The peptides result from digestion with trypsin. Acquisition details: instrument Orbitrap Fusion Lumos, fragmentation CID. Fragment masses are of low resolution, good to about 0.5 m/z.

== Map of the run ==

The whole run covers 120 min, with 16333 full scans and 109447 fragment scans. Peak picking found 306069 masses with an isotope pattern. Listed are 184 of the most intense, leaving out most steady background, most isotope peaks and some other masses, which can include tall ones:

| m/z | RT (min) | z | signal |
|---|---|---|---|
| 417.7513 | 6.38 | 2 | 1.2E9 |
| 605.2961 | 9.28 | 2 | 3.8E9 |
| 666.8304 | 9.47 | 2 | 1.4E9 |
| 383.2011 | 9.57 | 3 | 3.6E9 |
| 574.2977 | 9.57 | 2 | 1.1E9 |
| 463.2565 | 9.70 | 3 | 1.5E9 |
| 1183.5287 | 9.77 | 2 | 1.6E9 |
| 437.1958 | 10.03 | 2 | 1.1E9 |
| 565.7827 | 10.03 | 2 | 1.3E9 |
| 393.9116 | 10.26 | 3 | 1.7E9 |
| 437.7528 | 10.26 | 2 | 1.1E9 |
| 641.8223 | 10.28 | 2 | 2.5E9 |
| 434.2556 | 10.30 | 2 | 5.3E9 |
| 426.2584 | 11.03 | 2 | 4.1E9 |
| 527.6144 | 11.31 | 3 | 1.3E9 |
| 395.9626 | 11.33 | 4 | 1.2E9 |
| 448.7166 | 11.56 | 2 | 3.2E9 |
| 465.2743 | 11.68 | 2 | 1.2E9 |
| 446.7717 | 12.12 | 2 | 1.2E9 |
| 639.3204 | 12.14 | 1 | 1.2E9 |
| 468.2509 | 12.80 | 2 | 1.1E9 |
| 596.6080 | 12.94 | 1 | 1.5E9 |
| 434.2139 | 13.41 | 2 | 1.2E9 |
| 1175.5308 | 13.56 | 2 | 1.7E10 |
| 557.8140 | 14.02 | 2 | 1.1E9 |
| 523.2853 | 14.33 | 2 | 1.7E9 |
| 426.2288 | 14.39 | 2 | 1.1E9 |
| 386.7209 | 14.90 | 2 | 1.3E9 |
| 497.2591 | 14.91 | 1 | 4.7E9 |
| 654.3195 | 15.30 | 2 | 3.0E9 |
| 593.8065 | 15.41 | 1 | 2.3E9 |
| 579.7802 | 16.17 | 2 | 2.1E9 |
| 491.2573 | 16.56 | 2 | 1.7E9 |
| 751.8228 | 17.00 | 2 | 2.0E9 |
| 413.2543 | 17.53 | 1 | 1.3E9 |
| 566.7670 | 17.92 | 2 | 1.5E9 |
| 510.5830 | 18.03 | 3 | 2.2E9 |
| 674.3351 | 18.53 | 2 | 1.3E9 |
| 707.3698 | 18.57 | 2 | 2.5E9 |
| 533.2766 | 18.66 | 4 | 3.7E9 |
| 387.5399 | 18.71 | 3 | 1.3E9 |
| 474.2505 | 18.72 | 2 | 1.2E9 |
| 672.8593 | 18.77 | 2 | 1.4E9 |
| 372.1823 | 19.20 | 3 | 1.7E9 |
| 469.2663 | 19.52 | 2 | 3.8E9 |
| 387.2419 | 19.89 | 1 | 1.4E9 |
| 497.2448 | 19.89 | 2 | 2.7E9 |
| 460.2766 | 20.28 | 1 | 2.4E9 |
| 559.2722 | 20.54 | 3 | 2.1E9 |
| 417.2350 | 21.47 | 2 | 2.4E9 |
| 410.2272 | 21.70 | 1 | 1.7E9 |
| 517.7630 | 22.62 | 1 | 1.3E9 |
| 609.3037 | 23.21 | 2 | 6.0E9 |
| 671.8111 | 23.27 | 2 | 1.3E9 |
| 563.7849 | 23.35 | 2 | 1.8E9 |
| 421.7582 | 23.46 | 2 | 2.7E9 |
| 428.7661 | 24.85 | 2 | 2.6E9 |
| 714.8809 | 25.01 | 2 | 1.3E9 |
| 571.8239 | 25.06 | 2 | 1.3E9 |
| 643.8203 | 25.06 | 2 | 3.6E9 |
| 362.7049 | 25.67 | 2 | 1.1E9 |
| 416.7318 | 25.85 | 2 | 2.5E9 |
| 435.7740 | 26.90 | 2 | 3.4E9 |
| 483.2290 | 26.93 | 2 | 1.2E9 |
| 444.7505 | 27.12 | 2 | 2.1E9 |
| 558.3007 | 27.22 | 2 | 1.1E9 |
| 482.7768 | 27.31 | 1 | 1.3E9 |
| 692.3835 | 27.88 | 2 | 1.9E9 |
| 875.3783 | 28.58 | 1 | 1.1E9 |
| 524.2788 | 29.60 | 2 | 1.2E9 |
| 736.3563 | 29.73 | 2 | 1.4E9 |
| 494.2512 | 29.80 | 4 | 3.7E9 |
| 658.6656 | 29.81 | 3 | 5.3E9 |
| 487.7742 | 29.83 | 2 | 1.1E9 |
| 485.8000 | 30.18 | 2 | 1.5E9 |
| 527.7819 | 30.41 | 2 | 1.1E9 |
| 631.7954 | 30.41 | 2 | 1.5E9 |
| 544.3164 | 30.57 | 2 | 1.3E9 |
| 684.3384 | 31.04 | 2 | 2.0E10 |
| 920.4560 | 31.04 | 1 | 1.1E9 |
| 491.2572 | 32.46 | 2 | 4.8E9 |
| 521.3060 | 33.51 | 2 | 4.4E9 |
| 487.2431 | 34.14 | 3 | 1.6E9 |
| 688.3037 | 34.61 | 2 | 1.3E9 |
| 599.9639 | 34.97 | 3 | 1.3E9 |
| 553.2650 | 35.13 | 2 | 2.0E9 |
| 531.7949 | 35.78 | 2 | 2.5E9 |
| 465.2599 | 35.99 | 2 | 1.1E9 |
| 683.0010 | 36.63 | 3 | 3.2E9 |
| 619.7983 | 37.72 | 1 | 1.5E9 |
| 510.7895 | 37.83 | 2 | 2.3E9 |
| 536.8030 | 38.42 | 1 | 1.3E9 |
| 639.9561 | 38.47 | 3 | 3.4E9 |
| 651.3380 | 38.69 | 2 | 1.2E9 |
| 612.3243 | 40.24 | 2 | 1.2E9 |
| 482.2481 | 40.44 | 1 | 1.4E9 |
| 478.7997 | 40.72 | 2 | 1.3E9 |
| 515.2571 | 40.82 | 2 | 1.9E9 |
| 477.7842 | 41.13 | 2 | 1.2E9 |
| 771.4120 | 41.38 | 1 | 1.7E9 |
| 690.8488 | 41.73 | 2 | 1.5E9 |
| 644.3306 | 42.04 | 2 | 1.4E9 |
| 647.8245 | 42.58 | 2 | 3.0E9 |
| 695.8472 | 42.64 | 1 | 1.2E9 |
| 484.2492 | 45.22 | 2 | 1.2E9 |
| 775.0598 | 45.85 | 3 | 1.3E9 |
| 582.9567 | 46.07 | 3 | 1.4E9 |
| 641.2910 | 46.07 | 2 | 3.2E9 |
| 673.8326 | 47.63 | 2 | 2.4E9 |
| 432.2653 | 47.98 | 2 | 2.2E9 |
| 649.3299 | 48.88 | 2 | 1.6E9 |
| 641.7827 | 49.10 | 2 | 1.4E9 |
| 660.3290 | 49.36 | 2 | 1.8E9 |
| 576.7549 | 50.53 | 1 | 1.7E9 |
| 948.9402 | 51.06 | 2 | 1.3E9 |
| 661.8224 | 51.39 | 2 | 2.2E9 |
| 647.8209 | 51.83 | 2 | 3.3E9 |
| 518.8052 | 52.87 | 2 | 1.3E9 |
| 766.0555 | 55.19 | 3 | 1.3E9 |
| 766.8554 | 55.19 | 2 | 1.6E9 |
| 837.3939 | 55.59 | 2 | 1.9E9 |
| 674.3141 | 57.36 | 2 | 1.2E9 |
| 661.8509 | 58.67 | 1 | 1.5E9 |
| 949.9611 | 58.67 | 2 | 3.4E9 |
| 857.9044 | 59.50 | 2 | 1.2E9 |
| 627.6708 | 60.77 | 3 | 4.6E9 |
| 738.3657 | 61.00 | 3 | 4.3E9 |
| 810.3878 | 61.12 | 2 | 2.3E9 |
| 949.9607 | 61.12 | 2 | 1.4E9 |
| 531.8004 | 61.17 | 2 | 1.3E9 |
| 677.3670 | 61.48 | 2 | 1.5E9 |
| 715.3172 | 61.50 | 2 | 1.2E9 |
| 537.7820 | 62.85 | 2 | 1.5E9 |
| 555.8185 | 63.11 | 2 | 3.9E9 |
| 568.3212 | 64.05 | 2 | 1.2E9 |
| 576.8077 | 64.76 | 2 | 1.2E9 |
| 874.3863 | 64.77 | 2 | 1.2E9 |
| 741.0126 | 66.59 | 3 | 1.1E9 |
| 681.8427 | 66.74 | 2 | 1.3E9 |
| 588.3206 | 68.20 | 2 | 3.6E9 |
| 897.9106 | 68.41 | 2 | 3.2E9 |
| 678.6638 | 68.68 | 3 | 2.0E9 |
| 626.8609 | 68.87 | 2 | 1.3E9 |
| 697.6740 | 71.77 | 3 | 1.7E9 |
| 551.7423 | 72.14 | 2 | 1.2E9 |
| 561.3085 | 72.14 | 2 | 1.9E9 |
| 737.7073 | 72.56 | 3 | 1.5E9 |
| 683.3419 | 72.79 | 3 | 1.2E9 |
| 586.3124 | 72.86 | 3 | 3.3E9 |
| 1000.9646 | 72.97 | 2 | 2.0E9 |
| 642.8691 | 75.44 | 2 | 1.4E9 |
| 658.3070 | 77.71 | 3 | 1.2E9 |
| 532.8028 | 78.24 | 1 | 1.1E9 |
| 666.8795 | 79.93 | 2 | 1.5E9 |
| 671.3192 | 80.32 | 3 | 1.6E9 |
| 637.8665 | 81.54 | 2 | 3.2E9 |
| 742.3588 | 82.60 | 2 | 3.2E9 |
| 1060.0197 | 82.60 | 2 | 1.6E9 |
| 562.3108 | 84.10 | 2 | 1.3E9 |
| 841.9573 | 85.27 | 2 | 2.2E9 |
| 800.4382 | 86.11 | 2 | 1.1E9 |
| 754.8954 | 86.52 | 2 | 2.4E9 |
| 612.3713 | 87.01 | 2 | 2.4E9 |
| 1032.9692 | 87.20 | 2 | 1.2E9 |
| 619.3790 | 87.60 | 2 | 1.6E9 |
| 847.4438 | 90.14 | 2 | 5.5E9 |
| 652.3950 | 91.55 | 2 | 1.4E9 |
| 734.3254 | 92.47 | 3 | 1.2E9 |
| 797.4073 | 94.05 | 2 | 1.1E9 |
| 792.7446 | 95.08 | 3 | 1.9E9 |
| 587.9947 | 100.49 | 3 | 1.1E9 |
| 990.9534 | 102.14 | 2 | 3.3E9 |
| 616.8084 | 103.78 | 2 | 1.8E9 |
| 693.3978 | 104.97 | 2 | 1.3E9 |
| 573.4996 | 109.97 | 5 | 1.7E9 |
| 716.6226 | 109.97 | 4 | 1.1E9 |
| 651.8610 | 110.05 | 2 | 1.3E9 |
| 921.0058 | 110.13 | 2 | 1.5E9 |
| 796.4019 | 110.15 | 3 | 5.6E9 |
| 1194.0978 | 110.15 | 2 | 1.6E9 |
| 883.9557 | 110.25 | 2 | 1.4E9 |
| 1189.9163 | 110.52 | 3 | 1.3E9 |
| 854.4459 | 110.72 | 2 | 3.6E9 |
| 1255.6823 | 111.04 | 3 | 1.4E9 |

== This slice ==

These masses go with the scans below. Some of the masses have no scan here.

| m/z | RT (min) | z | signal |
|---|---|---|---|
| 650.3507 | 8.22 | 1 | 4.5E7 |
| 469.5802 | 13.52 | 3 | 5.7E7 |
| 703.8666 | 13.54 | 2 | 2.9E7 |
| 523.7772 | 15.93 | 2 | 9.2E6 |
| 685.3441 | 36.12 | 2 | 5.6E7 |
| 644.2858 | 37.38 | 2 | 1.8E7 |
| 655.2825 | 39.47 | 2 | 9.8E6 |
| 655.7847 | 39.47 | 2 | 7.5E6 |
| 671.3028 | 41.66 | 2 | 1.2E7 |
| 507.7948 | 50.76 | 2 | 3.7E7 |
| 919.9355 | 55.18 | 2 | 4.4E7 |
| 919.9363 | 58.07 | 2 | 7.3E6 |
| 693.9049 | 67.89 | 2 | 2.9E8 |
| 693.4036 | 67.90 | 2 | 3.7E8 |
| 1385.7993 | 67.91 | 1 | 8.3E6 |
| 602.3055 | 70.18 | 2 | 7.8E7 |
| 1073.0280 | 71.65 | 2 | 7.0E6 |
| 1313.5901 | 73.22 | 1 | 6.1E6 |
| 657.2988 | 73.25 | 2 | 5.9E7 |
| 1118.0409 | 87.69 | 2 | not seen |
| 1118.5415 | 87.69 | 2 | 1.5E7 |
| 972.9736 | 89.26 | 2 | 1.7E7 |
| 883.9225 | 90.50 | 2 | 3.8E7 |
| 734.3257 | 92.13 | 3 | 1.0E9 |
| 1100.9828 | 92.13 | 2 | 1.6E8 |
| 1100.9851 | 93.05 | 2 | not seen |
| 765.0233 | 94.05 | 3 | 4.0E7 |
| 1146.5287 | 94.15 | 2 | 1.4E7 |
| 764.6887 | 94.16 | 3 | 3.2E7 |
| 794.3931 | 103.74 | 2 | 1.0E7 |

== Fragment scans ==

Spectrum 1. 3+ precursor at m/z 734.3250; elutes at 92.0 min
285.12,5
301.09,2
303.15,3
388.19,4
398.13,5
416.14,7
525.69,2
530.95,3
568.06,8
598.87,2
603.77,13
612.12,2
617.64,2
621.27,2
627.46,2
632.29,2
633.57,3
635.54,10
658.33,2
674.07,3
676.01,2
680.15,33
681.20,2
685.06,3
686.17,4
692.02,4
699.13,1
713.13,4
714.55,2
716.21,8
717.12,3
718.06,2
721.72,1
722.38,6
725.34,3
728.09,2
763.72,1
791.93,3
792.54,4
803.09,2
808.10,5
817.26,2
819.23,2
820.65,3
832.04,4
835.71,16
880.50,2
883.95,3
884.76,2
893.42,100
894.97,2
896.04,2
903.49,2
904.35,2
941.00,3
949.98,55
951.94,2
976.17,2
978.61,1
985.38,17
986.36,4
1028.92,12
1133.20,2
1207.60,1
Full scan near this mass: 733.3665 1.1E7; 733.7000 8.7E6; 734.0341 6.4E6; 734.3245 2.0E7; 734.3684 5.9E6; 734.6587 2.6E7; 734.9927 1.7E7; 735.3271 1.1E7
ID: SGSAIDSISLHWDTYPSHC[+125.0477]
How sure: confident, 99%
Identified fragments: y4 (568.06) | y9(2+) (635.54) | y13(2+) (835.71) | y14(2+) +D (893.42) | y15(2+) +I (949.98) | y16(2+) +A (985.38) | y17(2+) +S (1028.92) | b4 (303.15) | b5 +I (416.14) | b6 +D (530.95) | b5-H2O (398.13)

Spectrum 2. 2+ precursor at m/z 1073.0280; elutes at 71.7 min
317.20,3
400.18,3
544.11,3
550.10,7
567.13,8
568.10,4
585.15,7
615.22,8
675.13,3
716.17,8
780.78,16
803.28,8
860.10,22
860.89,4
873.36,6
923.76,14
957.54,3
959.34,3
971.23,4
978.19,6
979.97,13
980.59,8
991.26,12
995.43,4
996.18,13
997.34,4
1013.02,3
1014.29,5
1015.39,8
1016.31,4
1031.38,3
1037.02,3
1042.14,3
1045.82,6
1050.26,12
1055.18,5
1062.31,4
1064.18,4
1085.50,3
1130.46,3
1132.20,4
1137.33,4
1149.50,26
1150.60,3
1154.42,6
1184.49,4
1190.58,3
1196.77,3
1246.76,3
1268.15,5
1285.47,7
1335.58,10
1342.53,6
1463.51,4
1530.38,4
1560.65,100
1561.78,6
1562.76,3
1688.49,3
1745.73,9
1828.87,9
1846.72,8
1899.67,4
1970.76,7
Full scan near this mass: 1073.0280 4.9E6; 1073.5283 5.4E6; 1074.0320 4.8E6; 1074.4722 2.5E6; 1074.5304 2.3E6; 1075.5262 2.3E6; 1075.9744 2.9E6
ID: NALTGQPQWSAMGSTANLAAR
How sure: confident, 99%
Identified fragments: y3 +AAR (317.20) | y5 +NL (544.11) | y6 +A (615.22) | y7 +T (716.17) | y8 +S (803.28) | y10 +MG (991.26) | y11 +A (1062.31) | y12 +S (1149.50) | y13 +W (1335.58) | y14 +Q (1463.51) | y15 +P (1560.65) | y15(2+) (780.78) | y17 +GQ (1745.73) | y17(2+) (873.36) | y18 +T (1846.72) | y18(2+) (923.76) | y19(2+) +L (980.59) | b4 (400.18) | b6 +GQ (585.15) | b9 +PQW (996.18) | b11 +SA (1154.42) | b12 +M (1285.47) | b13 +G (1342.53) | b18 (1828.87) | b19 +A (1899.67) | b20 +A (1970.76) | b6-H2O (567.13) | b11-NH3 (1137.33) | b9 isotope (997.34) | y12 isotope (1150.60) | y15 isotope (1561.78)

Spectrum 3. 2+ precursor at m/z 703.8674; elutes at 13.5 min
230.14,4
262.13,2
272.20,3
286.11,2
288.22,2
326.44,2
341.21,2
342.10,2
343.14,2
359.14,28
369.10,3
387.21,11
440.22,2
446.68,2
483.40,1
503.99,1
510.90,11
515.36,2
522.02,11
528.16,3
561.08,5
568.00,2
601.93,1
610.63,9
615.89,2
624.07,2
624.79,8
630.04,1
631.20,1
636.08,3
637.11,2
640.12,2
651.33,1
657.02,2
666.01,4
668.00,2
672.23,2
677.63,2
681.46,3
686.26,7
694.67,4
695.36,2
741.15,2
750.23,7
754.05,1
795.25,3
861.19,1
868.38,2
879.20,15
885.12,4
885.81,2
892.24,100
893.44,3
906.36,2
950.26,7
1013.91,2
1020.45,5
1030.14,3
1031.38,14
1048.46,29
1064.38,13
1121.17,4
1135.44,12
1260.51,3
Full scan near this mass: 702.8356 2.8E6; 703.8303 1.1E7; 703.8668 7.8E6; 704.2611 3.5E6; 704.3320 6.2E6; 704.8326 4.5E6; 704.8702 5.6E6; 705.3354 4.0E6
ID: GEVTKPETINYR
How sure: confident, 99%
Identified fragments: y6 (795.25) | y7 +P (892.24) | y7(2+) (446.68) | y8 +K (1020.45) | y8(2+) (510.90) | y9(2+) +T (561.08) | y10(2+) +V (610.63) | b4 (387.21) | b7 +KPE (741.15) | b4-H2O (369.10) | a4 (359.14) | precursor-H2O(2+) (694.67)

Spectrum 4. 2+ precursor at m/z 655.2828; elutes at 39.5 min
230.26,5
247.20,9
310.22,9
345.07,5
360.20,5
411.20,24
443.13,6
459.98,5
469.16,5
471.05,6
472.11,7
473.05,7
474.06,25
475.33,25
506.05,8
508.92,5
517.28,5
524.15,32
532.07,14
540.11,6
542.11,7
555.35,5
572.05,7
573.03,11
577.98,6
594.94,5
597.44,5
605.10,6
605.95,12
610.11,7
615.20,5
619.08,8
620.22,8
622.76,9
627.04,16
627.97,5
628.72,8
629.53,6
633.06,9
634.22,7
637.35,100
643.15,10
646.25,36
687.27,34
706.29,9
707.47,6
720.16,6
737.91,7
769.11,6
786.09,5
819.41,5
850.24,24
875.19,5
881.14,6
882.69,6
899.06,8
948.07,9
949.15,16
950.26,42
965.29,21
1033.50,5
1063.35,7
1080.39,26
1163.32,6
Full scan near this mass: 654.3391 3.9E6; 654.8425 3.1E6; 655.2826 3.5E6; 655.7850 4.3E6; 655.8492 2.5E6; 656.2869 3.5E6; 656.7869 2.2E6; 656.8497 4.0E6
ID: DNDDYYLTYK
How sure: confident, 99%
Identified fragments: y2 +YK (310.22) | y3 +T (411.20) | y4 +L (524.15) | y5 +Y (687.27) | y6 +Y (850.24) | y7 +D (965.29) | y8 +D (1080.39) | b3 +DND (345.07) | b4 +D (459.98) | b6 +YY (786.09) | b7 +L (899.06) | b9 +TY (1163.32) | y4-H2O (506.05) | y8-NH3 (1063.35) | b4-NH3 (443.13) | b5-H2O (605.10) | b5-NH3 (605.95) | b6-NH3 (769.11) | b7-H2O (881.14) | precursor-H2O(2+) (646.25)

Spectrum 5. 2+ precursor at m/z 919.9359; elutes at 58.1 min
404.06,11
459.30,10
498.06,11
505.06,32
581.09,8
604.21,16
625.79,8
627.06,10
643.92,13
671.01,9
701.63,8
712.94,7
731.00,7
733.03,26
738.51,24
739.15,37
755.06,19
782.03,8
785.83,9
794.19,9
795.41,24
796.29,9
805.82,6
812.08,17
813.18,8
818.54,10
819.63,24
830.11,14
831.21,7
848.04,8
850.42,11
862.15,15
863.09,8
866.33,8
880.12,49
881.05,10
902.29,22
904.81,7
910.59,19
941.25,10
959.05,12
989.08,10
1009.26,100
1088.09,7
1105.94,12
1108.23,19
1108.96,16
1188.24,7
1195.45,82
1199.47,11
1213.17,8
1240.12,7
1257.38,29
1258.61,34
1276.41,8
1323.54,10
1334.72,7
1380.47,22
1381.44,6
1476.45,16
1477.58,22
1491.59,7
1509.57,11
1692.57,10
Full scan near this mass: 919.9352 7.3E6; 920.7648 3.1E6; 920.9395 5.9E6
ID: SLEEGQSVEFEVTEGAK
How sure: confident, 99%
Identified fragments: y4 (404.06) | y5 +T (505.06) | y6 +V (604.21) | y7 +E (733.03) | y8 +F (880.12) | y9 +E (1009.26) | y10 +V (1108.23) | y11 +S (1195.45) | y12 +Q (1323.54) | y13 +G (1380.47) | y14 +E (1509.57) | y14(2+) (755.06) | y15(2+) +E (819.63) | b6 (643.92) | b7 +S (731.00) | b8 +V (830.11) | b9 +E (959.05) | b16 (1692.57) | y8-H2O (862.15) | y14-H2O (1491.59) | b5-H2O (498.06) | b6-NH3 (627.06) | b7-H2O (712.94) | b8-H2O (812.08) | b9-H2O (941.25) | b10-H2O (1088.09) | precursor-H2O(2+) (910.59) | b8 isotope (831.21) | y8-H2O isotope (863.09) | y8 isotope (881.05) | y13 isotope (1381.44)

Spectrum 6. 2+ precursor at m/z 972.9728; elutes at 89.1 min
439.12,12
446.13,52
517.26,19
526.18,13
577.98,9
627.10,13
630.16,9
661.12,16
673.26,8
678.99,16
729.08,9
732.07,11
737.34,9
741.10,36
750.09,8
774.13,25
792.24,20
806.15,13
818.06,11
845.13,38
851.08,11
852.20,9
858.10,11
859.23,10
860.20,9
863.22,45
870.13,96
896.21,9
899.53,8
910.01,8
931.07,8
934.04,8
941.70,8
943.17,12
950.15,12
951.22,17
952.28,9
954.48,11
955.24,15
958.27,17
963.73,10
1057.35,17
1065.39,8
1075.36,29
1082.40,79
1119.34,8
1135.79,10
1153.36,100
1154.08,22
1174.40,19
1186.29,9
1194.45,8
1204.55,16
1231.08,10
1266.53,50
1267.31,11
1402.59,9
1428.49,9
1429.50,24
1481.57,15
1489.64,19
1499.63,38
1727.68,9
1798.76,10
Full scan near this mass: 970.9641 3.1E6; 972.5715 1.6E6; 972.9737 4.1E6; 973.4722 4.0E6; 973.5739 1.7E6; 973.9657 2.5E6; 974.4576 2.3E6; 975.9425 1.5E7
ID: LTGDEYLAIVENTSYEK
How sure: confident, 99%
Identified fragments: y3 +YEK (439.12) | y4 +S (526.18) | y5 +T (627.10) | y6 +N (741.10) | y7 +E (870.13) | y9 +IV (1082.40) | y10 +A (1153.36) | y11 +L (1266.53) | y12 +Y (1429.50) | b6 (678.99) | b7 +L (792.24) | b8 +A (863.22) | b10 +IV (1075.36) | b11 +E (1204.55) | b16 (1798.76) | y8-H2O (951.22) | y9-NH3 (1065.39) | b6-H2O (661.12) | b7-H2O (774.13) | b8-H2O (845.13) | b9-H2O (958.27) | b10-H2O (1057.35) | precursor-H2O(2+) (963.73)

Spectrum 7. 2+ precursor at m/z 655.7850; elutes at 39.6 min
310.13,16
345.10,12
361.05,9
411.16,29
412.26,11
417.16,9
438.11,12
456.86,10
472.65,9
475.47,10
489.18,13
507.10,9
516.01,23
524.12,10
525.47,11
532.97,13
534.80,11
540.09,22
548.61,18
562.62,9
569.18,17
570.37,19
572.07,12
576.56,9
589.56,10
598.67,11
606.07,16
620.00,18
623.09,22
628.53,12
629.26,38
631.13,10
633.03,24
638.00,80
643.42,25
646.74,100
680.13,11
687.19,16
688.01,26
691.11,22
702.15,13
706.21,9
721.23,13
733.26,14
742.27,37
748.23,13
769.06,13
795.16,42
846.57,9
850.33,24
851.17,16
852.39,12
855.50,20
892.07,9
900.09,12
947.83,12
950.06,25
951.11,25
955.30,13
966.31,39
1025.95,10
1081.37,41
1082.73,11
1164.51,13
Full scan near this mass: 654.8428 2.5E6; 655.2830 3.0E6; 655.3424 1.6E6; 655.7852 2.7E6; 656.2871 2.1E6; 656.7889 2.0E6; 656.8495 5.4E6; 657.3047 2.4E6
ID: DNDDYYLTYK isolated at M+1
How sure: confident, 99%
Identified fragments: y2 +YK (310.13) | y3 +T (411.16) | y4 +L (524.12) | y5 +Y (687.19) | y6 +Y (850.33) | b3 +DND (345.10) | b5 +DY (623.09) | b5-NH3 (606.07) | b6-NH3 (769.06) | y3 isotope (412.26) | y6 isotope (851.17)

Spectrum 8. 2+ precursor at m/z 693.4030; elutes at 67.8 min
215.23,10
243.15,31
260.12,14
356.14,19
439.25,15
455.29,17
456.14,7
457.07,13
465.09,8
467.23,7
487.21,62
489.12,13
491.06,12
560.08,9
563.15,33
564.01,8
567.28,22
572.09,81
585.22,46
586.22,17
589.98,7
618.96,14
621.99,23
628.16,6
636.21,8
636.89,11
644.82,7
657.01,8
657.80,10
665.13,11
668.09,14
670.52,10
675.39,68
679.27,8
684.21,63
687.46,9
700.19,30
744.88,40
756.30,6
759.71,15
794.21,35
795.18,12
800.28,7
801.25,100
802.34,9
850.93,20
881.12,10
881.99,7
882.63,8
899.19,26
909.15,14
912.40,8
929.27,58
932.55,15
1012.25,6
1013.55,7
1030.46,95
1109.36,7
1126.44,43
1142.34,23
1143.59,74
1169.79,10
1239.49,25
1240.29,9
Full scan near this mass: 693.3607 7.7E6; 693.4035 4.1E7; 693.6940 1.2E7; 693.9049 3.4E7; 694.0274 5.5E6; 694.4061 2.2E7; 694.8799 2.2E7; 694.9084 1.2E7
ID: IELTQTNVNILK
How sure: confident, 99%
Identified fragments: y2 +LK (260.12) | y4 +NI (487.21) | y6 +NV (700.19) | y7 +T (801.25) | y8 +Q (929.27) | y8(2+) (465.09) | y9 +T (1030.46) | y10 +L (1143.59) | y10(2+) (572.09) | y11(2+) +E (636.89) | b2 +IE (243.15) | b3 +L (356.14) | b4 +T (457.07) | b5 +Q (585.22) | b7 +TN (800.28) | b8 +V (899.19) | b10 +NI (1126.44) | b11 +L (1239.49) | y8-NH3 (912.40) | y9-H2O (1012.25) | b4-H2O (439.25) | b5-H2O (567.28) | b6-H2O (668.09) | b10-NH3 (1109.36) | precursor-H2O(2+) (684.21) | y7 isotope (802.34) | b11 isotope (1240.29)

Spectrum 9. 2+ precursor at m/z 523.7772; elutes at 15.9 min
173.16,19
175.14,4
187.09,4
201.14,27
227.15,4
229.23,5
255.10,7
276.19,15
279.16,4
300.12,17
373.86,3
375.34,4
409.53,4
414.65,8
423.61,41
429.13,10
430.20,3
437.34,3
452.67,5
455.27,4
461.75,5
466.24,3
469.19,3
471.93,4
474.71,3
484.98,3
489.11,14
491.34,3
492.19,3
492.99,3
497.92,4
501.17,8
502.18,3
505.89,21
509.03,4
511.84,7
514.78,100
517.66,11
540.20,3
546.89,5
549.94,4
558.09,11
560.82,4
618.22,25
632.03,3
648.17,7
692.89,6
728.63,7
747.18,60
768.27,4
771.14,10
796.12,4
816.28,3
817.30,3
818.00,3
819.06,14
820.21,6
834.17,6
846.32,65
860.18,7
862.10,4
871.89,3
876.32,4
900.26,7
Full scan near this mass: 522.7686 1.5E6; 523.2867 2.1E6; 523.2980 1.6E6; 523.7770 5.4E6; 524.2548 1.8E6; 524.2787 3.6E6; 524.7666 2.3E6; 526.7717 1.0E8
ID: SLVEENVTR
How sure: confident, 99%
Identified fragments: y1 +R (175.14) | y2 +T (276.19) | y4 +NV (489.11) | y5 +E (618.22) | y6 +E (747.18) | y7 +V (846.32) | y7(2+) (423.61) | b2 +SL (201.14) | b3 +V (300.12) | b4 +E (429.13) | b5 +E (558.09) | b7 +NV (771.14) | b5-H2O (540.20) | a2 (173.16) | precursor-H2O(2+) (514.78) | b4 isotope (430.20)

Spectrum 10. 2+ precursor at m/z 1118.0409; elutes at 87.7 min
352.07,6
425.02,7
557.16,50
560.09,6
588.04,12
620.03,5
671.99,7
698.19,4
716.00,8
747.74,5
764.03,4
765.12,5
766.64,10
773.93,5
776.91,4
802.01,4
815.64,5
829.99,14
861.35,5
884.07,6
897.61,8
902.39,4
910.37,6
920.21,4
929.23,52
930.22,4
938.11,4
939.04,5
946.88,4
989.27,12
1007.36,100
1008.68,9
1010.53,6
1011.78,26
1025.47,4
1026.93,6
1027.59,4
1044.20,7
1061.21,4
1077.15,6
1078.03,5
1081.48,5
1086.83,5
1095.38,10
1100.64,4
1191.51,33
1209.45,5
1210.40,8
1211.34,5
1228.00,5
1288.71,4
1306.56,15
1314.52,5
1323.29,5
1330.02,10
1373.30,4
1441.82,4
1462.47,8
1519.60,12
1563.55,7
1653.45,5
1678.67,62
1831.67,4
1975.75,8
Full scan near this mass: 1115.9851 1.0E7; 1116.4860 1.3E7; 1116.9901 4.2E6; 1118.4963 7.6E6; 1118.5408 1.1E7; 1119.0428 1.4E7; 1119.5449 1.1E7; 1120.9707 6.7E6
ID: C[+125.0477]PVYQNVDALPHTDPAEIK
How sure: confident, 99%
Identified fragments: y5 (557.16) | y8 +HTD (910.37) | y9 +P (1007.36) | y11 +AL (1191.51) | y12 +D (1306.56) | y14 +NV (1519.60) | b3 +C[+125.0477]PV (425.02) | b4 +Y (588.04) | b5 +Q (716.00) | b6 +N (829.99) | b7 +V (929.23) | b8 +D (1044.20) | b12 (1462.47) | b13 +T (1563.55) | b14 +D (1678.67) | b17 +PAE (1975.75) | y9-H2O (989.27) | b5-H2O (698.19) | b10-H2O (1210.40) | a4 (560.09) | b7 isotope (930.22)

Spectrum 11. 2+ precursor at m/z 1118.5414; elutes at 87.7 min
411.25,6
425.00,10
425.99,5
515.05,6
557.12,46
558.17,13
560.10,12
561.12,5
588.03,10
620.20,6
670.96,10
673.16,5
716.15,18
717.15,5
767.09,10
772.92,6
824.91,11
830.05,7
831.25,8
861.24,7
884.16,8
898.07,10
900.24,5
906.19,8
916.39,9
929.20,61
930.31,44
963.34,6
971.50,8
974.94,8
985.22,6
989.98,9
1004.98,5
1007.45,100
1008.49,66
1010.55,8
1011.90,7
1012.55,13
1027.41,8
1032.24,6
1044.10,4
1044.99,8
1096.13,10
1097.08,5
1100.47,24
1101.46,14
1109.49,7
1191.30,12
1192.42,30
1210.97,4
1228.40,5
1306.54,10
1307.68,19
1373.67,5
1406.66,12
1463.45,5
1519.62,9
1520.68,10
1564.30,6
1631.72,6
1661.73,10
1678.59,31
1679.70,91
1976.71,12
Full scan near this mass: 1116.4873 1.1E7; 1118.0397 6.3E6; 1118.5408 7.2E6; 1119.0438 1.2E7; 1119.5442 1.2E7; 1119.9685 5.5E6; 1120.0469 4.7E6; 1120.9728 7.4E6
ID: C[+125.0477]PVYQNVDALPHTDPAEIK isolated at M+1
How sure: confident, 99%
Identified fragments: y5 (557.12) | y9 (1007.45) | y11 +AL (1191.30) | y12 +D (1306.54) | y14 +NV (1519.62) | b3 +C[+125.0477]PV (425.00) | b4 +Y (588.03) | b5 +Q (716.15) | b6 +N (830.05) | b7 +V (929.20) | b10 +DAL (1228.40) | b14 (1678.59) | b18(2+) (1044.99) | b8-NH3 (1027.41) | a4 (560.10) | y5 isotope (558.17) | b5 isotope (717.15) | b7 isotope (930.31) | y9 isotope (1008.49) | y14 isotope (1520.68)

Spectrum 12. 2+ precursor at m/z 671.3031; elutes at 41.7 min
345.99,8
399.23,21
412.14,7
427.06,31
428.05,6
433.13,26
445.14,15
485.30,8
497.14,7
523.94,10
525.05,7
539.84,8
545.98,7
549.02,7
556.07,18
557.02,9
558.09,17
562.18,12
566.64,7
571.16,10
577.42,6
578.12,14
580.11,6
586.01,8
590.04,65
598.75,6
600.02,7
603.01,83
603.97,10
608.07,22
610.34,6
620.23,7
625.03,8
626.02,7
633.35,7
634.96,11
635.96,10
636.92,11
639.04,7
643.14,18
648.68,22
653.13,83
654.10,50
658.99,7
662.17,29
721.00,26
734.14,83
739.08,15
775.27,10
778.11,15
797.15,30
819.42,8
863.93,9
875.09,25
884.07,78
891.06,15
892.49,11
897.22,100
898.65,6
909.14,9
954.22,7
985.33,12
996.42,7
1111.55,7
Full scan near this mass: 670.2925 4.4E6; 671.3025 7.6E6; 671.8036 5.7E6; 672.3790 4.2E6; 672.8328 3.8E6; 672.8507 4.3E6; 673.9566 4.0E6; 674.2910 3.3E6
ID: ETDVYMGLEER
How sure: confident, 99%
Identified fragments: y3 +EER (433.13) | y4 +L (545.98) | y5 +G (603.01) | y6 +M (734.14) | y7 +Y (897.22) | y8 +V (996.42) | y9(2+) +D (556.07) | b3 +ETD (345.99) | b4 +V (445.14) | b5 +Y (608.07) | b6 +M (739.08) | b8 +GL (909.14) | b4-H2O (427.06) | b5-H2O (590.04) | b6-H2O (721.00) | b7-H2O (778.11) | a5 (580.11) | precursor-H2O(2+) (662.17) | b4-H2O isotope (428.05) | y5 isotope (603.97)

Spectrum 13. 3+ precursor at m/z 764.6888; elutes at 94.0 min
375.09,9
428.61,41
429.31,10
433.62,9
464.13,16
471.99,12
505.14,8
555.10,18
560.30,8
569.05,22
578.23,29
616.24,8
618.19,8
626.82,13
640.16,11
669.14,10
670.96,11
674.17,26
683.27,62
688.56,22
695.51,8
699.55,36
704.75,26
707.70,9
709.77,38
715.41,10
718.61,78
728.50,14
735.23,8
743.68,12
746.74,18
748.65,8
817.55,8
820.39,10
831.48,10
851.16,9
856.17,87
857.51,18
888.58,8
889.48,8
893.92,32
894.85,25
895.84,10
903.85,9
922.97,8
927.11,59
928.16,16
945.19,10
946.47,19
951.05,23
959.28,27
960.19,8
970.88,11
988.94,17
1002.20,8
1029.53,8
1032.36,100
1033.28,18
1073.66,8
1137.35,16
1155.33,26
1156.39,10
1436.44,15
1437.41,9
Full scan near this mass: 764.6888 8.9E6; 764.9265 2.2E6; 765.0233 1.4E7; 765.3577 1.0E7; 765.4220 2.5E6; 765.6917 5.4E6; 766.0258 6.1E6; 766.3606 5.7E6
ID: DISGLTHGIGWC[+125.0477]APQQGAC[+125.0477]K
How sure: confident, 99%
Identified fragments: y2 +C[+125.0477]K (375.09) | y7 (856.17) | y7(2+) (428.61) | y8 +A (927.11) | y8(2+) (464.13) | y9 +C[+125.0477] (1155.33) | y9(2+) (578.23) | y10(2+) +W (670.96) | y11(2+) +G (699.55) | y15(2+) (903.85) | y17(2+) +GL (988.94) | y18(2+) +S (1032.36) | b11 (1137.35) | b12(2+) +C[+125.0477] (683.27) | b13 +A (1436.44) | b13(2+) (718.61) | b15(2+) +PQ (831.48) | b18(2+) +QGA (959.28) | b19(2+) +C[+125.0477] (1073.66) | b11-H2O(2+) (560.30) | b12-H2O(2+) (674.17) | b13-H2O(2+) (709.77) | b11(2+) or b6-H2O (569.05) | y8 isotope (928.16) | y9 isotope (1156.39) | b13 isotope (1437.41)

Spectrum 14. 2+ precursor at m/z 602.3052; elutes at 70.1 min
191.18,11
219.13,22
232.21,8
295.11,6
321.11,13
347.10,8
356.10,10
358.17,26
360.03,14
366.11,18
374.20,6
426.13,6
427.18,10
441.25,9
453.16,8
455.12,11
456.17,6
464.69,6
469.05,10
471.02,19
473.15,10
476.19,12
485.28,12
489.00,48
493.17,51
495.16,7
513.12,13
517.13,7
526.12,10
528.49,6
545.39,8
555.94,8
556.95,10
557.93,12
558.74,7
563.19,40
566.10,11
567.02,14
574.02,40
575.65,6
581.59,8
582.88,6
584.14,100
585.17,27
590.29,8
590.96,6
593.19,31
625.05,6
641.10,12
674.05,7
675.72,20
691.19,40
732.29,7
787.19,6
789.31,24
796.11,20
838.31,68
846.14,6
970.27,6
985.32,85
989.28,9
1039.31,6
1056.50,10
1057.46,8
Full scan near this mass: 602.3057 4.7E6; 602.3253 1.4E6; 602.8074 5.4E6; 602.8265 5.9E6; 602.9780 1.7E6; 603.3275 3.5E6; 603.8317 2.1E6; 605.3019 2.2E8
ID: FAFFQSELSK
How sure: confident, 99%
Identified fragments: y3 +LSK (347.10) | y4 +E (476.19) | y5 +S (563.19) | y6 +Q (691.19) | y7 +F (838.31) | y8 +F (985.32) | y8(2+) (493.17) | y9 +A (1056.50) | b2 +FA (219.13) | b3 +F (366.11) | b4 +F (513.12) | b5 +Q (641.10) | b8 +SEL (970.27) | b4-H2O (495.16) | precursor-H2O(2+) (593.19)

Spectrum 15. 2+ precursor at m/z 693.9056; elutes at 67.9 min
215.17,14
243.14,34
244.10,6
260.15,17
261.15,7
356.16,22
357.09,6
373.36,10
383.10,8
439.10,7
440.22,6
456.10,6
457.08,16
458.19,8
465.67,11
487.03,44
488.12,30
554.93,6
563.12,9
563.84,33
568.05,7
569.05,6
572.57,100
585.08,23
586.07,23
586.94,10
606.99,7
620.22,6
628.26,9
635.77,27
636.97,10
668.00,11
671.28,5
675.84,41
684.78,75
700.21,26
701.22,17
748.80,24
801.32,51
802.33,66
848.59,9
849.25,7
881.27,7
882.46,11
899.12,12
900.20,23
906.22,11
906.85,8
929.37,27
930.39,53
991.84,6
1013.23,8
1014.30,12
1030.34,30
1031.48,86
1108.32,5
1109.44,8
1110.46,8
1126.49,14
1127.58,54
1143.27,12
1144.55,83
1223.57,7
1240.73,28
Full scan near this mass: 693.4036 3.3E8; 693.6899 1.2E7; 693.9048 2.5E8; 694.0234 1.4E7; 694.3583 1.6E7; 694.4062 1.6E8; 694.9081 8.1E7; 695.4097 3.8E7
ID: IELTQTNVNILK isolated at M+1
How sure: possible, 60%
Other contenders: IELTQTN[+0.9840]VNILK [unlikely, 35%]
Identified fragments (first sequence): y2 +LK (260.15) | y4 +NI (487.03) | y6 +NV (700.21) | y7 +T (801.32) | y8 +Q (929.37) | y9 +T (1030.34) | y10 +L (1143.27) | y10(2+) (572.57) | b2 +IE (243.14) | b4 +LT (457.08) | b5 +Q (585.08) | b8 +TNV (899.12) | b9 +N (1013.23) | b10 +I (1126.49) | y8-H2O(2+) (456.10) | b4-H2O (439.10) | b5-NH3 (568.05) | b8-H2O (881.27) | b10-H2O (1108.32) | b10-NH3 (1109.44) | b3 or y3-NH3 (356.16)

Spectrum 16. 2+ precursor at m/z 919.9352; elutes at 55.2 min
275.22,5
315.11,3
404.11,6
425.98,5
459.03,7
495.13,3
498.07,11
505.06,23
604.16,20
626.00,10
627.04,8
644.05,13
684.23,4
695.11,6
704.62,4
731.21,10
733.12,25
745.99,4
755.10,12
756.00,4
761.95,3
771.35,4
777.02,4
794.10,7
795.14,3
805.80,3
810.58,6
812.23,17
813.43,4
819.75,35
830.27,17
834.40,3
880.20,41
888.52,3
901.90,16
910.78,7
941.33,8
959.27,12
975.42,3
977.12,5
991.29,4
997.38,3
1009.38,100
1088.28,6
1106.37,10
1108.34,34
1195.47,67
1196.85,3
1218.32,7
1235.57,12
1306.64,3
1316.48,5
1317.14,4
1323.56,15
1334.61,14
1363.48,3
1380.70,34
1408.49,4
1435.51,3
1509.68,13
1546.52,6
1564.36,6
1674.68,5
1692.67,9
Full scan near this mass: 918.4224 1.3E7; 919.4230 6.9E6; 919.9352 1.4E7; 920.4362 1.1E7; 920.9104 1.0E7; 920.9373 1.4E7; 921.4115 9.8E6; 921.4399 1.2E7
Same precursor as scan 5, but 3 min earlier. Recurring here: scan 5's y9, y10, y11, y12, y13, y14, y14(2+) and y15(2+).
ID: SLEEGQSVEFEVTEGAK
How sure: confident, 99%
Identified fragments: y3 +GAK (275.22) | y4 +E (404.11) | y5 +T (505.06) | y6 +V (604.16) | y7 +E (733.12) | y8 +F (880.20) | y9 +E (1009.38) | y10 +V (1108.34) | y11 +S (1195.47) | y12 +Q (1323.56) | y13 +G (1380.70) | y14 +E (1509.68) | y14(2+) (755.10) | y15(2+) +E (819.75) | b4 (459.03) | b6 +GQ (644.05) | b7 +S (731.21) | b8 +V (830.27) | b9 +E (959.27) | b10 +F (1106.37) | b11 +E (1235.57) | b12 +V (1334.61) | b13 +T (1435.51) | b16 +EGA (1692.67) | y9-H2O (991.29) | y13-NH3 (1363.48) | b5-H2O (498.07) | b6-H2O (626.00) | b8-H2O (812.23) | b9-H2O (941.33) | b10-H2O (1088.28) | b11-NH3 (1218.32) | b12-H2O (1316.48) | b14-H2O (1546.52) | b16-H2O (1674.68) | precursor-H2O(2+) (910.78)

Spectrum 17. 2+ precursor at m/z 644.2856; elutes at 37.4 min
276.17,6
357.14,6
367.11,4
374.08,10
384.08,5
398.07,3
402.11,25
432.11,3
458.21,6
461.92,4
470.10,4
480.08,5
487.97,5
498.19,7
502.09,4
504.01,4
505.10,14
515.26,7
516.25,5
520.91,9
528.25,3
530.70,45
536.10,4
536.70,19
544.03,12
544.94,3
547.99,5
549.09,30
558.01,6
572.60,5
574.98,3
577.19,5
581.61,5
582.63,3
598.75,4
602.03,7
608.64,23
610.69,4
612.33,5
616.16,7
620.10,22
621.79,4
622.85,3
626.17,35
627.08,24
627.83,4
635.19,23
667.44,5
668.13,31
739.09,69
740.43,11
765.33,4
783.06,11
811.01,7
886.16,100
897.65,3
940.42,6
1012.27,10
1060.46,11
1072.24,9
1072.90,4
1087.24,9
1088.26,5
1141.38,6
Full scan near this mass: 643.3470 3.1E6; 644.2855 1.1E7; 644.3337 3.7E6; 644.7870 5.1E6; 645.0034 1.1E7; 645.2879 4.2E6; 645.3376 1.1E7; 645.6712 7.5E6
ID: SGAWFAYNDEK
How sure: confident, 99%
Identified fragments: y2 +EK (276.17) | y4 +ND (505.10) | y5 +Y (668.13) | y6 +A (739.09) | y7 +F (886.16) | y8 +W (1072.24) | y8(2+) (536.70) | b4 (402.11) | b5 +F (549.09) | b6 +A (620.10) | b7 +Y (783.06) | b9 +ND (1012.27) | b10 +E (1141.38) | y4-NH3 (487.97) | b4-H2O (384.08) | b6-H2O (602.03) | a4 or y3-NH3 (374.08) | precursor-H2O(2+) (635.19)

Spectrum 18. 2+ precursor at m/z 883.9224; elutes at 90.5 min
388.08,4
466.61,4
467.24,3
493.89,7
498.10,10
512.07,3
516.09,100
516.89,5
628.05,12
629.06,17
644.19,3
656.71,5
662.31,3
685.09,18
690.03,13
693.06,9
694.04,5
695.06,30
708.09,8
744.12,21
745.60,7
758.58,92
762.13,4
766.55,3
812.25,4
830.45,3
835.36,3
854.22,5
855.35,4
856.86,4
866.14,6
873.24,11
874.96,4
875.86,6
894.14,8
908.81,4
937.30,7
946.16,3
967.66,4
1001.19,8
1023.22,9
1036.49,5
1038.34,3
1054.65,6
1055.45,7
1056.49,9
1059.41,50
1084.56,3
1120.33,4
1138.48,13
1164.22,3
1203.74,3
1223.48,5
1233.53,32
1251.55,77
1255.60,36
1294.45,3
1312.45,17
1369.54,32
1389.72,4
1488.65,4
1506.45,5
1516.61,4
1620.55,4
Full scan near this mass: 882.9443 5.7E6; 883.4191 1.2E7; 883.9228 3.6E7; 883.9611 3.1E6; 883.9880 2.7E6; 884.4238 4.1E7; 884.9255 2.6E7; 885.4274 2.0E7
ID: SYFGGPVWEDLPGTNK
How sure: confident, 99%
Identified fragments: y5 (516.09) | y6 +L (629.06) | y7 +D (744.12) | y8 +E (873.24) | y9 +W (1059.41) | y11 +PV (1255.60) | y11(2+) (628.05) | y12 +G (1312.45) | y12(2+) (656.71) | y13 +G (1369.54) | y13(2+) (685.09) | y14 +F (1516.61) | y14(2+) (758.58) | b5 (512.07) | b7 +PV (708.09) | b8 +W (894.14) | b9 +E (1023.22) | b10 +D (1138.48) | b11 +L (1251.55) | b14 +PGT (1506.45) | b15 +N (1620.55) | y5-H2O (498.10) | y12-H2O (1294.45) | b5-H2O (493.89) | b7-H2O (690.03) | b10-H2O (1120.33) | b11-H2O (1233.53) | b14-H2O (1488.65) | a11 (1223.48) | precursor-H2O(2+) (874.96) | y5 isotope (516.89)

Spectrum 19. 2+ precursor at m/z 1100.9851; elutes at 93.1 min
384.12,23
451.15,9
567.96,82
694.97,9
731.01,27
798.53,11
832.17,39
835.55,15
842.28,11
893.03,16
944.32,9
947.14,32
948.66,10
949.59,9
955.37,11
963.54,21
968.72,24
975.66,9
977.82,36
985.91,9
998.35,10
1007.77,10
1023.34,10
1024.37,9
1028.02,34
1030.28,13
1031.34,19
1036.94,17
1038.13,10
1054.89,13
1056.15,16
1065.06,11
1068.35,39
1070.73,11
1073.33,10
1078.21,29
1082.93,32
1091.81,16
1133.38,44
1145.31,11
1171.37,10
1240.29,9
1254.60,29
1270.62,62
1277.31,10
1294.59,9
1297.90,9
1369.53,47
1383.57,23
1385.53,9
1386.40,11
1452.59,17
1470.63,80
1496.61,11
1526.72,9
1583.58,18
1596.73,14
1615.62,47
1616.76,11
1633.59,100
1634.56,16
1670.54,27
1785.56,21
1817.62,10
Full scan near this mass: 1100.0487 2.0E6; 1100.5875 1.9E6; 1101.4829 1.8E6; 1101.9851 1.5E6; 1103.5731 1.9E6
ID: SGSAIDSISLHWDTYPSHC[+125.0477]
How sure: confident, 99%
Identified fragments: y2 +HC[+125.0477] (384.12) | y4 +PS (567.96) | y5 +Y (731.01) | y6 +T (832.17) | y7 +D (947.14) | y8 +W (1133.38) | y9 +H (1270.62) | y10 +L (1383.57) | y12 +IS (1583.58) | y13 +S (1670.54) | y14 +D (1785.56) | b11 (1068.35) | b12 +W (1254.60) | b13 +D (1369.53) | b15 +TY (1633.59) | b17 +PS (1817.62) | b18(2+) +H (977.82) | b14-H2O (1452.59) | b15-H2O (1615.62) | y11 or b14 (1470.63) | precursor-H2O(2+) (1091.81) | b15-H2O isotope (1616.76) | b15 isotope (1634.56)

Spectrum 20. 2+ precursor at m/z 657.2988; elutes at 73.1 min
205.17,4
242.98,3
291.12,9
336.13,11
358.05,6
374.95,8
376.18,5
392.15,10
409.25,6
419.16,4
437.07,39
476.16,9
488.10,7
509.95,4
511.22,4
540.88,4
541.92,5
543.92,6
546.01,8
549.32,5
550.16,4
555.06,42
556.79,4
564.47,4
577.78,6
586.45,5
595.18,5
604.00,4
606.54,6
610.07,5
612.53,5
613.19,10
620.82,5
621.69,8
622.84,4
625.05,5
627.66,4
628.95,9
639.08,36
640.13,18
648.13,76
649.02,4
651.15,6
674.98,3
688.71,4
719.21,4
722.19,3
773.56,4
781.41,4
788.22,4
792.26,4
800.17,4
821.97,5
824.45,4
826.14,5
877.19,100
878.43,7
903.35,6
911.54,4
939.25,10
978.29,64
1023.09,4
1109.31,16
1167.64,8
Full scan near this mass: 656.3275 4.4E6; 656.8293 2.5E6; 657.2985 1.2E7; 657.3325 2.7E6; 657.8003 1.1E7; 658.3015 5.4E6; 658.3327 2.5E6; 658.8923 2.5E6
ID: GFMTPEYIC[+125.0477]K
How sure: confident, 99%
Identified fragments: y2 +C[+125.0477]K (374.95) | y3 +I (488.10) | y4 +Y (651.15) | y6 +PE (877.19) | y7 +T (978.29) | y8 +M (1109.31) | y8(2+) (555.06) | y9(2+) +F (628.95) | b3 +GFM (336.13) | b4 +T (437.07) | b7 +PEY (826.14) | b8 +I (939.25) | y2-NH3 (358.05) | y8-H2O(2+) (546.01) | b4-H2O (419.16) | precursor-H2O(2+) (648.13)

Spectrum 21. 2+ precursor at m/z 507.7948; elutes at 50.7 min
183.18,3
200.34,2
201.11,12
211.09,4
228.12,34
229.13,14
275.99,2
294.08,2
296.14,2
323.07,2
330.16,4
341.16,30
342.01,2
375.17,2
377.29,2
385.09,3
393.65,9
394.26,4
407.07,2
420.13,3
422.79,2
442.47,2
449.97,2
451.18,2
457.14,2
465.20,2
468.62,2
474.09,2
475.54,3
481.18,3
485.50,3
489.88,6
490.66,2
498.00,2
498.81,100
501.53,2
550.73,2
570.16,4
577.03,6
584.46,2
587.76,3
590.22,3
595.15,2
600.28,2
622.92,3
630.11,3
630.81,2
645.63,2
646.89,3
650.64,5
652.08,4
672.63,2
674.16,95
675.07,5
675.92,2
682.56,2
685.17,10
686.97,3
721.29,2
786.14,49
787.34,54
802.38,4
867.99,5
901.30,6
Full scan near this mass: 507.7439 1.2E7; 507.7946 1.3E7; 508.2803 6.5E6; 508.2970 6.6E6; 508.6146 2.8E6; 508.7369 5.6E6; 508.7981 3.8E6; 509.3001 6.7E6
ID: INLPSLTEK
How sure: confident, 99%
Identified fragments: y2 +EK (275.99) | y5 +SLT (577.03) | y6 +P (674.16) | y7 +L (787.34) | y8 +N (901.30) | b2 +IN (228.12) | b3 +L (341.16) | b4-H2O (420.13) | precursor-H2O(2+) (498.81) | y6 isotope (675.07)

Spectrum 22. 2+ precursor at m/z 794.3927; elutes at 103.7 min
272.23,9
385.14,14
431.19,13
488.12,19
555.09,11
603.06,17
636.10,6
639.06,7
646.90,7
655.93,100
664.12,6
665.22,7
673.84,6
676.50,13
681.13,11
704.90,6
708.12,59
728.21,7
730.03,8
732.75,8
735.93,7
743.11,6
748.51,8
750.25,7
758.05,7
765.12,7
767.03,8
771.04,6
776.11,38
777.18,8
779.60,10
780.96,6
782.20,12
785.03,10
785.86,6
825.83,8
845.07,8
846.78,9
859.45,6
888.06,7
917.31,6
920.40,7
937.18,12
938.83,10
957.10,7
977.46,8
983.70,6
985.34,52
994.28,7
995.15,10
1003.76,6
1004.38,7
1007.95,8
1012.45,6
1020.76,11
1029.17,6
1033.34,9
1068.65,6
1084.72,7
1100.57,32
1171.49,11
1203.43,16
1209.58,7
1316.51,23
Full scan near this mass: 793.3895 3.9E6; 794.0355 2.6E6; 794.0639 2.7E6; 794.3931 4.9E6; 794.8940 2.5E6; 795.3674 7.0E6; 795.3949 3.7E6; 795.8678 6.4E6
ID: GDPFADPFGEAVLPR
How sure: confident, 99%
Identified fragments: y2 +PR (272.23) | y3 +L (385.14) | y9 (985.34) | y10 +D (1100.57) | y11 +A (1171.49) | y13(2+) +PF (708.12) | b5 (488.12) | b6 +D (603.06) | b10 (1033.34) | b12 +AV (1203.43) | b13 +L (1316.51)

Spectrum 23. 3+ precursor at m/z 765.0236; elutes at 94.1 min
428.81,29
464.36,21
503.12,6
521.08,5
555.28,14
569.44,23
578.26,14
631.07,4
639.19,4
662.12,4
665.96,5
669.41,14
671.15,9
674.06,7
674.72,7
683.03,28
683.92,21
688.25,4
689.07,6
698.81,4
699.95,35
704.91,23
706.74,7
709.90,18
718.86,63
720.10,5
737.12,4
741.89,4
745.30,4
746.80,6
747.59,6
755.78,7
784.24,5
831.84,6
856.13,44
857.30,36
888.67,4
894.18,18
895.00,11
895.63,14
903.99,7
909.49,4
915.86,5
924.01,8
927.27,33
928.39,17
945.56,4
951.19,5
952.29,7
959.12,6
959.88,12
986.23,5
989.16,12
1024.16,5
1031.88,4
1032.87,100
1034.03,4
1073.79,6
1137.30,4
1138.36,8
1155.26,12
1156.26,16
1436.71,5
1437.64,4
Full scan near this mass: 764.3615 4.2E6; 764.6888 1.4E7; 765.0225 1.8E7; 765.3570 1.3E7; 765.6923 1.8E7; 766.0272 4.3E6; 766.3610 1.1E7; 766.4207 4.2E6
ID: DISGLTHGIGWC[+125.0477]APQQGAC[+125.0477]K isolated at M+1
How sure: confident, 99%
Identified fragments: y4 (503.12) | y5 +Q (631.07) | y7 +PQ (856.13) | y8 +A (927.27) | y8(2+) (464.36) | y9 +C[+125.0477] (1155.26) | y9(2+) (578.26) | y10(2+) +W (671.15) | y11(2+) +G (699.95) | y15(2+) (903.99) | y17(2+) +GL (989.16) | y18(2+) +S (1032.87) | b9 (894.18) | b12(2+) +GWC[+125.0477] (683.03) | b13(2+) +A (718.86) | b16(2+) +PQQ (895.63) | b17(2+) +G (924.01) | y9-NH3 (1138.36) | b13-H2O(2+) (709.90) | y7(2+) or y3-NH3 (428.81) | b11(2+) or y14(3+) (569.44) | b9 isotope (895.00) | y8 isotope (928.39)

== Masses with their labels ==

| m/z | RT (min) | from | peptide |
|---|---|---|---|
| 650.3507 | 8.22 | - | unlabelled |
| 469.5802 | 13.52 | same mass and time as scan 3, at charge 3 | GEVTKPETINYR |
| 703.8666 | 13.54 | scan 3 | GEVTKPETINYR |
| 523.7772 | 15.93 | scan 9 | SLVEENVTR |
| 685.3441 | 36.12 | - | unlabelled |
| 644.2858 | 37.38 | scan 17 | SGAWFAYNDEK |
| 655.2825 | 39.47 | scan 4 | DNDDYYLTYK |
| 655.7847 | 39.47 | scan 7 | DNDDYYLTYK isolated at M+1 |
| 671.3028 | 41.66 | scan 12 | ETDVYMGLEER |
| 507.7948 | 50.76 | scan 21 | INLPSLTEK |
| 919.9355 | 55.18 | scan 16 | SLEEGQSVEFEVTEGAK |
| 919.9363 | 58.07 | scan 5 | SLEEGQSVEFEVTEGAK |
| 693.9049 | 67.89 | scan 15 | IELTQTNVNILK isolated at M+1 (uncertain) |
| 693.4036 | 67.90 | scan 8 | IELTQTNVNILK |
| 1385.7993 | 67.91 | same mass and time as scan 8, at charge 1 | IELTQTNVNILK |
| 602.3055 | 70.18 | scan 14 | FAFFQSELSK |
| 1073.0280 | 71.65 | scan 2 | NALTGQPQWSAMGSTANLAAR |
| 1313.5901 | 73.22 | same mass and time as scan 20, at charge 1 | GFMTPEYIC[+125.0477]K |
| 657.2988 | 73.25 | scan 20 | GFMTPEYIC[+125.0477]K |
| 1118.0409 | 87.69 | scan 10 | C[+125.0477]PVYQNVDALPHTDPAEIK |
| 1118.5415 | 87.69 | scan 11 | C[+125.0477]PVYQNVDALPHTDPAEIK isolated at M+1 |
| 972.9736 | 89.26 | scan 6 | LTGDEYLAIVENTSYEK |
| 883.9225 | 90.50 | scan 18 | SYFGGPVWEDLPGTNK |
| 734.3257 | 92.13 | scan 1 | SGSAIDSISLHWDTYPSHC[+125.0477] |
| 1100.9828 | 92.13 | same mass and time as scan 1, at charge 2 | SGSAIDSISLHWDTYPSHC[+125.0477] |
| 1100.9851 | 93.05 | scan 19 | SGSAIDSISLHWDTYPSHC[+125.0477] |
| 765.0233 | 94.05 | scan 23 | DISGLTHGIGWC[+125.0477]APQQGAC[+125.0477]K isolated at M+1 |
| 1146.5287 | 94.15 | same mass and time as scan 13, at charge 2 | DISGLTHGIGWC[+125.0477]APQQGAC[+125.0477]K |
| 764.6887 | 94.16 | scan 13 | DISGLTHGIGWC[+125.0477]APQQGAC[+125.0477]K |
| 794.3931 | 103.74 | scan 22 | GDPFADPFGEAVLPR |